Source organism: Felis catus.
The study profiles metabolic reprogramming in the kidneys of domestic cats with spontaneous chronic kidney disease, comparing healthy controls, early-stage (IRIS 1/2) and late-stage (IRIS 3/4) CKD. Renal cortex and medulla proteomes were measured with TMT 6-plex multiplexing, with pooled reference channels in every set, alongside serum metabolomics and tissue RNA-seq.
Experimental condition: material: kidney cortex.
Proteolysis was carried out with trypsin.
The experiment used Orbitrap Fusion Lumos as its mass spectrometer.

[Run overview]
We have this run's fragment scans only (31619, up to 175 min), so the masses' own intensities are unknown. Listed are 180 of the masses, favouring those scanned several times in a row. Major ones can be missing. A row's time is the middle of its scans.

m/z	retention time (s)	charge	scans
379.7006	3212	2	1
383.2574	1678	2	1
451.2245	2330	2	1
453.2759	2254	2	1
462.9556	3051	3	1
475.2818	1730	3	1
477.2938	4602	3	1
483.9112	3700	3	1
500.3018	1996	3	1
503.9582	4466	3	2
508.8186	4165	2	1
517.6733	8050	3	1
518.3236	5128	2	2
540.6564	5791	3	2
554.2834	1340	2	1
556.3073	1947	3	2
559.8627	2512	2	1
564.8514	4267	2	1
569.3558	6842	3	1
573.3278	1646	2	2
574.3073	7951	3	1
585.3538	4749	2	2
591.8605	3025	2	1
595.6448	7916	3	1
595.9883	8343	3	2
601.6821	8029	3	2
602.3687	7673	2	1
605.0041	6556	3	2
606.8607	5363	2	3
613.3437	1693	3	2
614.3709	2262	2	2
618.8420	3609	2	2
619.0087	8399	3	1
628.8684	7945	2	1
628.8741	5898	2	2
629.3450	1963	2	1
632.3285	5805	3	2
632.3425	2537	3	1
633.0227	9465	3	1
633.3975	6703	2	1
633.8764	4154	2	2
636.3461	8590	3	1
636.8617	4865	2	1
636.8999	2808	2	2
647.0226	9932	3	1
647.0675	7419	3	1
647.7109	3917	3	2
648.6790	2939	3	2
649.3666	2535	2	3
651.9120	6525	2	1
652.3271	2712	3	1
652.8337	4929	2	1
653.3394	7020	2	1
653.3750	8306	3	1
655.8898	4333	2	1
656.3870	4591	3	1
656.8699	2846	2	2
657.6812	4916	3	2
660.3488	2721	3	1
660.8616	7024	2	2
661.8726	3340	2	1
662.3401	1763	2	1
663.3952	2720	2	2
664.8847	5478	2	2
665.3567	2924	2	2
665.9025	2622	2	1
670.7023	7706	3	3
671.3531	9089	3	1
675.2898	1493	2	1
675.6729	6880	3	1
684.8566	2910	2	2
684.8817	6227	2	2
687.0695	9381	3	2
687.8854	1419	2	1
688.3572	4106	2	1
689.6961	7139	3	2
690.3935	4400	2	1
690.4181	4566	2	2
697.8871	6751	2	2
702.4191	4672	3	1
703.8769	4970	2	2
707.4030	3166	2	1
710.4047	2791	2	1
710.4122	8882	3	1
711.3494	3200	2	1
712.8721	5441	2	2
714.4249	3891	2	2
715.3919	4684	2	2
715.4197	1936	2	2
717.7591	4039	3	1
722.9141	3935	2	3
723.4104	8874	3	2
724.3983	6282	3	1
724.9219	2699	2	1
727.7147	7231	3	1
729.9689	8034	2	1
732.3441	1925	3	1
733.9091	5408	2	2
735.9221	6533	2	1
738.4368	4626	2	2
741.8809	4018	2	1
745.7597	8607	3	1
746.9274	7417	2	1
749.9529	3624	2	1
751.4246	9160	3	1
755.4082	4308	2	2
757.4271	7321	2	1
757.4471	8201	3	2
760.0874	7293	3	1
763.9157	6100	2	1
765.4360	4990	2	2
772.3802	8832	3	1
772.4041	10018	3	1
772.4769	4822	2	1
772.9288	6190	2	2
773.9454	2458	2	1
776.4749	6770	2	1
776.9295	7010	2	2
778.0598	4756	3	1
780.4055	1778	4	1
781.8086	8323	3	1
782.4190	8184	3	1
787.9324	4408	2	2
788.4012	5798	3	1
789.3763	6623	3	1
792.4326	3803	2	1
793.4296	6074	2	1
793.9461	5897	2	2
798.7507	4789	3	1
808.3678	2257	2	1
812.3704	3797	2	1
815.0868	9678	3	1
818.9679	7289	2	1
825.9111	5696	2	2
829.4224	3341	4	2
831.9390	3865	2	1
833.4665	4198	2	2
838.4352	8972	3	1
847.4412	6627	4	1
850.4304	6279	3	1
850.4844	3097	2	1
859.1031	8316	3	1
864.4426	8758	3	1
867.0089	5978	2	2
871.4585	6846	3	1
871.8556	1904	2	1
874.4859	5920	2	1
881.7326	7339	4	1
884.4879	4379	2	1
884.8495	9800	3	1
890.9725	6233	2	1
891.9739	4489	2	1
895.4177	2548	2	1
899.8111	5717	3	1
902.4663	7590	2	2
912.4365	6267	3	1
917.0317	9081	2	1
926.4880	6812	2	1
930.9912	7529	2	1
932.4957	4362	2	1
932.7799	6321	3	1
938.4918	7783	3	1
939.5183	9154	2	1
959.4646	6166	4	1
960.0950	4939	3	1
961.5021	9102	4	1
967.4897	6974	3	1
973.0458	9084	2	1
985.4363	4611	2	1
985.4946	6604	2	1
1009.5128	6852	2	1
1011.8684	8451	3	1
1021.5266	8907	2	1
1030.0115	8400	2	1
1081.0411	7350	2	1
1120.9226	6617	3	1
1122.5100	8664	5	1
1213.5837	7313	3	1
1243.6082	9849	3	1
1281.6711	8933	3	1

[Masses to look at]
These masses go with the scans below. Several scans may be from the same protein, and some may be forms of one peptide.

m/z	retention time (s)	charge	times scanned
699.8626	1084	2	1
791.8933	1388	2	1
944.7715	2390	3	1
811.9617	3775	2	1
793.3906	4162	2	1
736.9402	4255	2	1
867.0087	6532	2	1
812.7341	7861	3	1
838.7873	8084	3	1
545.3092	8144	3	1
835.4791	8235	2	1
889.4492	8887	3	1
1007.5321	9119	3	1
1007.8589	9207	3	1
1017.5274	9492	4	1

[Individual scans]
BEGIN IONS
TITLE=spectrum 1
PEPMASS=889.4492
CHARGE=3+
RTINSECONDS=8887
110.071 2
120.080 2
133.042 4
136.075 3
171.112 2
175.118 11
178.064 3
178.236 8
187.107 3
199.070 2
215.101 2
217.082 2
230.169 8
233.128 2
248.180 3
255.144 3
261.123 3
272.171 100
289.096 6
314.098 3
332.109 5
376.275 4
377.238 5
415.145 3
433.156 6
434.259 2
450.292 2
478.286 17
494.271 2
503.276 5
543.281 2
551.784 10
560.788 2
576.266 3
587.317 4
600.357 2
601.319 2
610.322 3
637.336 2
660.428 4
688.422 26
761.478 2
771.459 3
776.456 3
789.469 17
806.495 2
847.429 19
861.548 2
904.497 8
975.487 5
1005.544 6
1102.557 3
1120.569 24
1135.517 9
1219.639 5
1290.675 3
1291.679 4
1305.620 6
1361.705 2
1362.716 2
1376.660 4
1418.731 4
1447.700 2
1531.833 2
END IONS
Plausible peptides:
* (tmt)-FTPLTN(deam)TDVAAGLC(cam)QPYLSDPR (high)
Peaks accounted for: {"120.08": "imm F", "133.04": "imm C(cam)", "136.08": "imm Y", "171.11": "internal-VA", "175.12": "y1", "187.11": "internal-DV-CO", "199.07": "internal-TN(deam)-H2O", "215.10": "internal-DV", "217.08": "internal-TN(deam)", "230.17": "cleaved tag", "233.13": "internal-PY-CO", "255.14": "y2-NH3", "261.12": "internal-PY", "272.17": "y2", "289.10": "internal-C(cam)Q", "314.10": "internal-N(deam)TD-H2O", "332.11": "internal-N(deam)TD", "377.24": "b1", "433.16": "internal-TN(deam)TD", "450.29": "a2", "478.29": "b2", "576.27": "internal-PYLSD", "587.32": "y5", "660.43": "a4", "688.42": "b4", "761.48": "a5", "771.46": "b5-H2O", "789.47": "b5", "847.43": "y7", "904.50": "b6", "975.49": "y8", "1005.54": "b7", "1102.56": "b8-H2O", "1120.57": "b8", "1135.52": "y9", "1219.64": "b9", "1290.68": "b10", "1291.68": "b10 iso1", "1305.62": "y11", "1361.71": "b11", "1362.72": "b11 iso1", "1376.66": "y12", "1418.73": "b12", "1447.70": "y13"}

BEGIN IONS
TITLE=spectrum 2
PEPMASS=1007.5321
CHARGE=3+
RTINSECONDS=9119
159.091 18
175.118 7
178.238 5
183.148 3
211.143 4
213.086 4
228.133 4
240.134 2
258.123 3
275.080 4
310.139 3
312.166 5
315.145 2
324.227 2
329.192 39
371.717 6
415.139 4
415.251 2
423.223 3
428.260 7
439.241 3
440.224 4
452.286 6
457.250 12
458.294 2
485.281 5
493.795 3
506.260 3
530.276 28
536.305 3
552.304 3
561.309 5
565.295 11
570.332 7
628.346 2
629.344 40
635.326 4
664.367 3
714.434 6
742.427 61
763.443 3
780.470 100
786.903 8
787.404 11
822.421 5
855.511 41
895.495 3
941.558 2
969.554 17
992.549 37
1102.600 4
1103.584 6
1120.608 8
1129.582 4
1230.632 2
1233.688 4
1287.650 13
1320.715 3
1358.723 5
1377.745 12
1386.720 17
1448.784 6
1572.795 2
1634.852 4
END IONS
Plausible peptides:
* (tmt)-GGADVIINC(cam)TGVWAGSLQPDPLLQPGR (high)
Peaks accounted for: {"159.09": "imm W", "175.12": "y1", "183.15": "internal-PL-CO", "211.14": "internal-PL", "213.09": "internal-PD", "228.13": "internal-IN", "258.12": "internal-WA", "275.08": "internal-NC(cam)", "310.14": "internal-PDP", "312.17": "y3-NH3", "315.15": "internal-WAG", "324.23": "internal-PLL", "329.19": "y3", "415.25": "b3", "423.22": "internal-PDPL", "439.24": "y4-H2O", "440.22": "y4-NH3", "452.29": "internal-PLLQ", "457.25": "y4", "530.28": "b4", "536.31": "internal-PDPLL", "570.33": "y5", "629.34": "b5", "664.37": "internal-PDPLLQ", "714.43": "a6", "742.43": "b6", "763.44": "y7-NH3", "780.47": "y7", "855.51": "b7", "895.50": "y8", "941.56": "a8", "969.55": "b8", "992.55": "y9", "1102.60": "y10-H2O", "1103.58": "y10-NH3", "1120.61": "y10", "1129.58": "b9", "1230.63": "b10", "1233.69": "y11", "1287.65": "b11", "1320.72": "y12", "1358.72": "a12", "1377.75": "y13", "1386.72": "b12", "1448.78": "y14", "1572.80": "b13", "1634.85": "y15"}

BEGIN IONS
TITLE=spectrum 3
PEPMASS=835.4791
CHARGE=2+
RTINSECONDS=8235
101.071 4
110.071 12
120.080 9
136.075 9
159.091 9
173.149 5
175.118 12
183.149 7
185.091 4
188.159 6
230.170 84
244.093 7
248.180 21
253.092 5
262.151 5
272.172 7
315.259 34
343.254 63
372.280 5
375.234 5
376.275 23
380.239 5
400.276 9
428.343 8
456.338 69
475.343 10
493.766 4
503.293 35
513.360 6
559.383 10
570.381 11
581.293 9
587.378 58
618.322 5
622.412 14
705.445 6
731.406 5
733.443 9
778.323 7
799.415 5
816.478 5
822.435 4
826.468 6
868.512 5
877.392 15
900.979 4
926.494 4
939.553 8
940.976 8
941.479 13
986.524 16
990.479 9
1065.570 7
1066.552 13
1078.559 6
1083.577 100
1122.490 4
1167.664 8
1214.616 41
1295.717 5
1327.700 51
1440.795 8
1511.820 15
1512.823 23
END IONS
Plausible peptides:
* (tmt)-IIMPPSALDQLSR (high)
Peaks accounted for: {"101.07": "imm Q", "175.12": "y1", "185.09": "internal-PS", "230.17": "cleaved tag", "244.09": "internal-DQ", "262.15": "y2", "315.26": "a1", "343.25": "b1", "375.23": "y3", "428.34": "a2", "456.34": "b2", "493.77": "y9++", "503.29": "y4", "559.38": "a3", "581.29": "internal-PPSALD", "587.38": "b3", "618.32": "y5", "731.41": "y6", "826.47": "prec-H2O++", "868.51": "b6", "939.55": "b7", "986.52": "y9", "1065.57": "y10-H2O", "1066.55": "y10-NH3", "1083.58": "y10", "1167.66": "b9", "1214.62": "y11", "1295.72": "b10", "1327.70": "y12"}

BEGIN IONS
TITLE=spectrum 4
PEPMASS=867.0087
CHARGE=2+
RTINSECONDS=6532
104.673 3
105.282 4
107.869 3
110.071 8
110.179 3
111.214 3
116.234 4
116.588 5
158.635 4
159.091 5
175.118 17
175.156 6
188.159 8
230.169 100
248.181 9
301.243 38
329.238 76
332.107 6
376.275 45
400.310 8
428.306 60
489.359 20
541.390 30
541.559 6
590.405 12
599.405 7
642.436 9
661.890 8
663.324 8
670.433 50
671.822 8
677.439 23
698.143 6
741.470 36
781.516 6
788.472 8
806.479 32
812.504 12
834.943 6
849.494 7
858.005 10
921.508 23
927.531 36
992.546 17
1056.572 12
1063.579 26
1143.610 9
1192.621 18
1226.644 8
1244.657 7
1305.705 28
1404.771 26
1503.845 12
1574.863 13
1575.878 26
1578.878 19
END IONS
Plausible peptides:
* (tmt)-VVLEAADESTLK(tmt) (high)
Peaks accounted for: {"230.17": "cleaved tag", "301.24": "a1", "329.24": "b1", "332.11": "internal-DES", "376.28": "y1", "400.31": "a2", "428.31": "b2", "489.36": "y2", "541.39": "b3", "590.41": "y3", "642.44": "a4", "670.43": "b4", "677.44": "y4", "741.47": "b5", "788.47": "y5-H2O", "806.48": "y5", "812.50": "b6", "858.01": "prec-H2O++", "921.51": "y6", "927.53": "b7", "992.55": "y7", "1056.57": "b8", "1063.58": "y8", "1143.61": "b9", "1192.62": "y9", "1226.64": "b10-H2O", "1244.66": "b10", "1305.71": "y10", "1404.77": "y11"}

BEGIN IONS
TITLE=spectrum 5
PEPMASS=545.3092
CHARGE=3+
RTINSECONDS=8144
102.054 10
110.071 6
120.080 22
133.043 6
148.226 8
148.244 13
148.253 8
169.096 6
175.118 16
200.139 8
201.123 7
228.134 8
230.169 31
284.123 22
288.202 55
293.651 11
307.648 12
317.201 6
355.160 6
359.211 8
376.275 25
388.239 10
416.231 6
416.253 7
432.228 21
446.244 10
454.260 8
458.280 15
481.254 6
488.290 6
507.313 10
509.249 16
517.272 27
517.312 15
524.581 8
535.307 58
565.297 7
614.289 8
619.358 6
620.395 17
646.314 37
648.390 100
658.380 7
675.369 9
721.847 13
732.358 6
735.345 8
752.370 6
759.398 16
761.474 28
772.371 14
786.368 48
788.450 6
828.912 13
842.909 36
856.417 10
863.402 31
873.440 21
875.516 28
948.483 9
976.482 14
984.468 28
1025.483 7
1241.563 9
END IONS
Plausible peptides:
* (tmt)-GTFLINLEGGDIR (high)
Peaks accounted for: {"102.05": "imm E", "120.08": "imm F", "175.12": "y1", "200.14": "internal-IN-CO", "228.13": "internal-IN", "230.17": "cleaved tag", "288.20": "y2", "388.24": "b2", "416.23": "y11+++", "507.31": "a3", "517.27": "y5", "535.31": "b3", "620.40": "a4", "646.31": "y6", "648.39": "b4", "759.40": "y7", "761.47": "b5", "856.42": "y8-NH3", "873.44": "y8", "875.52": "b6"}

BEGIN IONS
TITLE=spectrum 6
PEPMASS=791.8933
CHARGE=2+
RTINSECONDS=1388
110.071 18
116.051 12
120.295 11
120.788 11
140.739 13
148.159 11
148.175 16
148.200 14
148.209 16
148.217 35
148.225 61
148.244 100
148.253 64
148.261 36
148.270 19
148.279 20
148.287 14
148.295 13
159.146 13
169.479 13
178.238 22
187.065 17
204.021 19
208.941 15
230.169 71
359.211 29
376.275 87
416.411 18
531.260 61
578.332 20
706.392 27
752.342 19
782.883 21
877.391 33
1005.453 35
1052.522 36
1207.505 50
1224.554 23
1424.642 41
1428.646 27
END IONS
Plausible peptides:
* (tmt)-EGDC(cam)SVQSDK(tmt) (high)
Peaks accounted for: {"230.17": "cleaved tag", "359.21": "b1", "376.28": "y1", "531.26": "b3", "578.33": "y3", "706.39": "y4", "782.88": "prec-H2O++", "877.39": "b6", "1005.45": "b7", "1052.52": "y7", "1207.51": "b9"}

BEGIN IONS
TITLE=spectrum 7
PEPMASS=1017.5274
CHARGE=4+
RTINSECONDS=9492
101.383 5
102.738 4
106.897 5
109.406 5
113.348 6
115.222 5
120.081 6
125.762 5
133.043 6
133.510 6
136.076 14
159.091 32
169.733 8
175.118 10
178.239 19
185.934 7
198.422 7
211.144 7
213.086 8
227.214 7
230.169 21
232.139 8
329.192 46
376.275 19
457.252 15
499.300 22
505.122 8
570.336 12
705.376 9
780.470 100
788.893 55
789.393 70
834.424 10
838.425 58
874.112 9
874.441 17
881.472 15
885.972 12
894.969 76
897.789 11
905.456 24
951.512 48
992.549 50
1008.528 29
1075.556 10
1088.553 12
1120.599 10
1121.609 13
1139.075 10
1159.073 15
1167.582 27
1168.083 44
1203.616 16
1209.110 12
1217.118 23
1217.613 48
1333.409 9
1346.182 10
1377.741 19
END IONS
Against scan 2, the neutral mass is about 1046.51 Da heavier. Shared peaks include that scan's y1, y3, y4, y5, y7, y9, y10 and y13.
Plausible peptides:
* (tmt)-VESFEEVARGGADVIINC(cam)TGVWAGSLQPDPLLQPGR (high)
Peaks accounted for: {"120.08": "imm F", "133.04": "imm C(cam)", "159.09": "imm W", "175.12": "y1", "211.14": "internal-PL", "213.09": "internal-PD", "230.17": "cleaved tag", "232.14": "y2", "329.19": "y3", "457.25": "y4", "570.34": "y5", "780.47": "y7", "788.89": "b13++", "789.39": "b13++ iso1", "838.43": "b14++", "885.97": "b15-H2O++", "894.97": "b15++", "951.51": "b16++", "992.55": "y9", "1008.53": "b17++", "1088.55": "b18++", "1120.60": "y10", "1121.61": "y10 iso1", "1139.08": "b19++", "1159.07": "b20-NH3++", "1167.58": "b20++", "1168.08": "b20++ iso1", "1217.12": "b21++", "1217.61": "b21++ iso1", "1377.74": "y13"}

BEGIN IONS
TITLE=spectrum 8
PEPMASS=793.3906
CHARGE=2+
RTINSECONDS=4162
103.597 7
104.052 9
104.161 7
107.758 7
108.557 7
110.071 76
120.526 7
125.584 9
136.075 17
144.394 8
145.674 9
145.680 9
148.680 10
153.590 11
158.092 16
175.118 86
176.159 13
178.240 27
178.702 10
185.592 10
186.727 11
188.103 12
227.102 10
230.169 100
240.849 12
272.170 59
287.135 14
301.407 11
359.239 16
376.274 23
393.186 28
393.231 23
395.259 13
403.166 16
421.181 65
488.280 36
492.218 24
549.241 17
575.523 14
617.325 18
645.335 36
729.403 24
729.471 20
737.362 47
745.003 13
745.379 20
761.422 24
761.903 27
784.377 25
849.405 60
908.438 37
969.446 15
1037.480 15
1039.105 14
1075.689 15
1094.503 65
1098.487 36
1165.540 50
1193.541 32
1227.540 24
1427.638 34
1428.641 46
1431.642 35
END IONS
Plausible peptides:
* (tmt)-YTQDTMEEALR (high)
Peaks accounted for: {"104.05": "imm M", "136.08": "imm Y", "158.09": "y1-NH3", "175.12": "y1", "230.17": "cleaved tag", "359.24": "y3", "393.23": "b1", "488.28": "y4", "617.33": "y5", "737.36": "b4", "784.38": "prec-H2O++", "849.41": "y7", "969.45": "b6", "1098.49": "b7", "1193.54": "y10", "1227.54": "b8"}

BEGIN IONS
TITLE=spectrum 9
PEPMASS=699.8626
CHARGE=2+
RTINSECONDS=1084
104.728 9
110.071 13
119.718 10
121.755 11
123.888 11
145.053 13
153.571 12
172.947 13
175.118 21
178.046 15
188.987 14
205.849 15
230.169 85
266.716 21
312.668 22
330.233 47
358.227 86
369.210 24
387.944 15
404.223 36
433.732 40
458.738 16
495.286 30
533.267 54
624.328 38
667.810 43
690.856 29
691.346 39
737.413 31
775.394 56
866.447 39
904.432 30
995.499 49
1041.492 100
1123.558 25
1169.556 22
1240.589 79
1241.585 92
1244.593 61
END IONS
Plausible peptides: unidentified

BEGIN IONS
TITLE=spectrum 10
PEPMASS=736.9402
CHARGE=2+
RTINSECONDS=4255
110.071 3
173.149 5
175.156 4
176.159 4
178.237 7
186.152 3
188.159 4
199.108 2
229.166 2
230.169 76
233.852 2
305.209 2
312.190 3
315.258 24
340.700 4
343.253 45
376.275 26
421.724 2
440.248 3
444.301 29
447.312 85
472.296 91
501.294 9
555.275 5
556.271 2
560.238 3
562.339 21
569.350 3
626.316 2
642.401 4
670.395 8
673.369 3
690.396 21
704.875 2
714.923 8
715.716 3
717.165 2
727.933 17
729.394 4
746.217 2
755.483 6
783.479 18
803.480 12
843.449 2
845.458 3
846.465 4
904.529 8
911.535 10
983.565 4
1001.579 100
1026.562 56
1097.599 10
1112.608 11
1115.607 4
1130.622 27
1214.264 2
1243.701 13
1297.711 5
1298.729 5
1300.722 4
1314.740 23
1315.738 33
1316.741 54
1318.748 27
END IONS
Plausible peptides:
* (tmt)-LEPTLQDAK(tmt) (high)
Peaks accounted for: {"199.11": "internal-PT", "230.17": "cleaved tag", "312.19": "internal-PTL", "315.26": "a1", "343.25": "b1", "376.28": "y1", "440.25": "internal-PTLQ", "444.30": "a2", "447.31": "y2", "472.30": "b2", "501.29": "y7++", "555.28": "internal-PTLQD", "562.34": "y3", "569.35": "b3", "626.32": "internal-PTLQDA", "642.40": "a4", "670.40": "b4", "673.37": "y4-NH3", "690.40": "y4", "727.93": "prec-H2O++", "755.48": "a5", "783.48": "b5", "803.48": "y5", "904.53": "y6", "911.54": "b6", "983.57": "y7-H2O", "1001.58": "y7", "1026.56": "b7", "1097.60": "b8", "1112.61": "y8-H2O", "1130.62": "y8"}

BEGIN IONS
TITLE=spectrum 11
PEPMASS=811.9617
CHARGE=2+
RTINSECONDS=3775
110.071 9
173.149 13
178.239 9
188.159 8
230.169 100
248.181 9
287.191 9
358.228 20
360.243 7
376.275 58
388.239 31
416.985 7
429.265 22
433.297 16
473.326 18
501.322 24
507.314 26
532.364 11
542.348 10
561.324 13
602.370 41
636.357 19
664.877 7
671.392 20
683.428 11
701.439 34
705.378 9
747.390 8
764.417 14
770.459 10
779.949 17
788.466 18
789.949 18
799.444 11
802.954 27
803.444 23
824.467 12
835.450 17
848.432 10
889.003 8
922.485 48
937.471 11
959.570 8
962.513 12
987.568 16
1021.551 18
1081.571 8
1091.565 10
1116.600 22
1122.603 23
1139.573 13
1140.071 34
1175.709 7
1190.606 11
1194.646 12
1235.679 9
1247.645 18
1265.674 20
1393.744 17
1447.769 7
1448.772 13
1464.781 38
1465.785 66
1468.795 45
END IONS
Plausible peptides:
* (tmt)-GTITVSAQEMK(tmt) (high)
Peaks accounted for: {"230.17": "cleaved tag", "287.19": "b1", "360.24": "a2", "376.28": "y1", "388.24": "b2", "473.33": "a3", "501.32": "b3", "507.31": "y2", "602.37": "b4", "636.36": "y3", "683.43": "b5-H2O", "701.44": "b5", "747.39": "y4-NH3", "764.42": "y4", "770.46": "b6-H2O", "788.47": "b6", "802.95": "prec-H2O++", "803.44": "prec-NH3++", "835.45": "y5", "922.49": "y6", "959.57": "a8", "987.57": "b8", "1021.55": "y7", "1116.60": "b9", "1122.60": "y8", "1235.68": "y9", "1247.65": "b10"}

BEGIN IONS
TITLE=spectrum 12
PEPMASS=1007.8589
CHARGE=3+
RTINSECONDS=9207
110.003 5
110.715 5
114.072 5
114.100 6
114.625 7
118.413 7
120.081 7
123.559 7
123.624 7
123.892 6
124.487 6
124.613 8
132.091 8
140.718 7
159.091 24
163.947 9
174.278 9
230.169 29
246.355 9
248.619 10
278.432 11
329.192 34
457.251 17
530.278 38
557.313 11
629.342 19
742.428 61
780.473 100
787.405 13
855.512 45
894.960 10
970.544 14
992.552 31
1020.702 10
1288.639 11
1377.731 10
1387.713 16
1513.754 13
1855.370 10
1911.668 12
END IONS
Against scan 2, this peptide measures about 0.98 Da heavier. The peaks in common include scan 2's b4, b5, b6, b7, y3, y4, y7 and y9. Shifted by that mass: that scan's b8 to 970.54, b11 to 1288.64, b12 to 1387.71.
Plausible peptides:
* (tmt)-GGADVIIN(deam)C(cam)TGVWAGSLQPDPLLQPGR (fairly high)
Peaks accounted for: {"159.09": "imm W", "230.17": "cleaved tag", "329.19": "y3", "457.25": "y4", "530.28": "b4", "629.34": "b5", "742.43": "b6", "780.47": "y7", "855.51": "b7", "970.54": "b8", "992.55": "y9", "1288.64": "b11", "1387.71": "b12"}

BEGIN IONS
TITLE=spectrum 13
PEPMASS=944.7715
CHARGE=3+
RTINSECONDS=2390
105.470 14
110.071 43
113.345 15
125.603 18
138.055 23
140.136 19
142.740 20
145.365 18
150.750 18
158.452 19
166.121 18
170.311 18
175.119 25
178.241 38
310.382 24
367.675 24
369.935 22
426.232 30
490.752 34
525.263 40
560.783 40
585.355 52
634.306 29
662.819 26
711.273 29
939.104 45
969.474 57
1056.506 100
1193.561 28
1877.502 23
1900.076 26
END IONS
Plausible peptides:
* (tmt)-QVQHEESAEGEADHSGYAGELGFR (fairly high)
Peaks accounted for: {"110.07": "imm H", "175.12": "y1", "426.23": "b5++", "490.75": "b6++", "525.26": "b7-H2O++", "560.78": "b8-H2O++", "585.36": "b3", "634.31": "b9++", "662.82": "b10++", "939.10": "prec-NH3+++", "969.47": "y9", "1056.51": "y10", "1193.56": "y11"}

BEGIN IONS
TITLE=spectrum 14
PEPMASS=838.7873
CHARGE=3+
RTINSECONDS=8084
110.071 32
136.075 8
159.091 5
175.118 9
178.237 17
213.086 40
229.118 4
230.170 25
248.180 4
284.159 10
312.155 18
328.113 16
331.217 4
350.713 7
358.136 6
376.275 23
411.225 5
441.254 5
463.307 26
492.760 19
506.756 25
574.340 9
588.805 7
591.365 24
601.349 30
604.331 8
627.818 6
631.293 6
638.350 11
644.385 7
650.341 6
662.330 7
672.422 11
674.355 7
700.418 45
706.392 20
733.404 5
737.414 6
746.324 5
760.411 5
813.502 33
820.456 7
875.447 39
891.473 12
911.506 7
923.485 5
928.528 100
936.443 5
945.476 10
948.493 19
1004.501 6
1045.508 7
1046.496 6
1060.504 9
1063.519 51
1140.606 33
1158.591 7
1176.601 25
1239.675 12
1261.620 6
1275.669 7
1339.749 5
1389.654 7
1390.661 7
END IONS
Plausible peptides:
* (tmt)-SLGNVIDPDVVIN(deam)GGQDQSK(tmt) (high)
Peaks accounted for: {"213.09": "internal-DP", "229.12": "internal-ID", "230.17": "cleaved tag", "312.16": "internal-PDV", "328.11": "internal-DPD", "358.14": "internal-N(deam)GGQ", "376.28": "y1", "411.23": "internal-PDVV", "463.31": "y2", "574.34": "y3-NH3", "588.81": "y9++", "591.37": "y3", "601.35": "b4", "672.42": "a5", "700.42": "b5", "706.39": "y4", "813.50": "b6", "891.47": "y6", "911.51": "b7-NH3", "928.53": "b7", "948.49": "y7", "1045.51": "y8-H2O", "1046.50": "y8-NH3", "1063.52": "y8", "1140.61": "b9", "1158.59": "y9-H2O", "1176.60": "y9", "1239.68": "b10", "1275.67": "y10"}

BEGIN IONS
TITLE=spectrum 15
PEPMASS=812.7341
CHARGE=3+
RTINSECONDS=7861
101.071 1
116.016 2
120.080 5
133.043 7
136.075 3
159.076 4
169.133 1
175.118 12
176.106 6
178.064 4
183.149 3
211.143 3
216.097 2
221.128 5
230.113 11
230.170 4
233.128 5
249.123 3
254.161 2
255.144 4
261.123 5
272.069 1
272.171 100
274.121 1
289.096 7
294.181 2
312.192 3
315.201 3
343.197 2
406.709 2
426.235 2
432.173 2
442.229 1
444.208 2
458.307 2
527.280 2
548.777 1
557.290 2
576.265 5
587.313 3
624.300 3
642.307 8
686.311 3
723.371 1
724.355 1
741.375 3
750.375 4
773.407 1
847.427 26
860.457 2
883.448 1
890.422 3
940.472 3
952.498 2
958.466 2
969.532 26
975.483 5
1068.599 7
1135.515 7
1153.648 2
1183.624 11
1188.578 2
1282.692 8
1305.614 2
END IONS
Compared with scan 1, the neutral mass is about 230.15 Da lighter. Recurring here: that scan's y1, y2, y5, y7, y8, y9 and y11. Moved by the same mass: that scan's b8 to 890.42, b12 to 1188.58.
Plausible peptides:
* FTPLTNTDVAAGLC(cam)QPYLSDPR (high)
Peaks accounted for: {"101.07": "imm Q", "120.08": "imm F", "133.04": "imm C(cam)", "136.08": "imm Y", "175.12": "y1", "183.15": "internal-PL-CO", "211.14": "internal-PL", "216.10": "internal-TN", "221.13": "a2", "233.13": "internal-PY-CO", "249.12": "b2", "254.16": "y2-H2O", "255.14": "y2-NH3", "261.12": "internal-PY", "272.17": "y2", "274.12": "internal-LC(cam)", "289.10": "internal-C(cam)Q", "294.18": "internal-TPL-H2O", "312.19": "internal-TPL", "426.24": "internal-PLTN", "432.17": "internal-TNTD", "527.28": "internal-PLTNT", "576.27": "internal-PYLSD", "587.31": "y5", "642.31": "internal-PLTNTD", "724.36": "y13++", "750.38": "y6", "847.43": "y7", "890.42": "b8", "958.47": "y8-NH3", "975.48": "y8", "1135.52": "y9", "1188.58": "b12", "1305.61": "y11"}

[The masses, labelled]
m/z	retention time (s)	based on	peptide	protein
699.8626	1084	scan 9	unknown	-
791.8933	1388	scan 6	(tmt)-EGDC(cam)SVQSDK(tmt)	KNG1
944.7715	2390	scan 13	(tmt)-QVQHEESAEGEADHSGYAGELGFR	UFD1
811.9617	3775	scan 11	(tmt)-GTITVSAQEMK(tmt)	CPNE1
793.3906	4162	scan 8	(tmt)-YTQDTMEEALR	VWA5A
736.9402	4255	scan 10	(tmt)-LEPTLQDAK(tmt)	DAO
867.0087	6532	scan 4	(tmt)-VVLEAADESTLK(tmt)	PTRHD1
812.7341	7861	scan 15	FTPLTNTDVAAGLC(cam)QPYLSDPR	DAO
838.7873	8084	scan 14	(tmt)-SLGNVIDPDVVIN(deam)GGQDQSK(tmt)	IARS2
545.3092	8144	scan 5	(tmt)-GTFLINLEGGDIR	IARS2
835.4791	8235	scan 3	(tmt)-IIMPPSALDQLSR	UFD1
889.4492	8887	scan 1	(tmt)-FTPLTN(deam)TDVAAGLC(cam)QPYLSDPR	DAO
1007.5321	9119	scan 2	(tmt)-GGADVIINC(cam)TGVWAGSLQPDPLLQPGR	DAO
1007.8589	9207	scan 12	(tmt)-GGADVIIN(deam)C(cam)TGVWAGSLQPDPLLQPGR	DAO
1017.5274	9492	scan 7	(tmt)-VESFEEVARGGADVIINC(cam)TGVWAGSLQPDPLLQPGR	DAO

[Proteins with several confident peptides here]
- Scans 1, 2, 7, 10, 12 and 15: 4 peptides of D-amino-acid oxidase (DAO, A0ABI8ACL7). These scans cover residues 39-60, 164-199 and 366-374 of its 447 residues.
- Scans 3 and 13: 2 peptides of Ubiquitin recognition factor in ER associated degradation 1 (UFD1, A0ABI7ZZC1). These scans cover residues 46-58 and 203-226 of its 312 residues.
- Scans 5 and 14: 2 peptides of isoleucine--tRNA ligase (IARS2, A0ABI7W322). These scans cover residues 695-714 and 985-997 of its 1040 residues.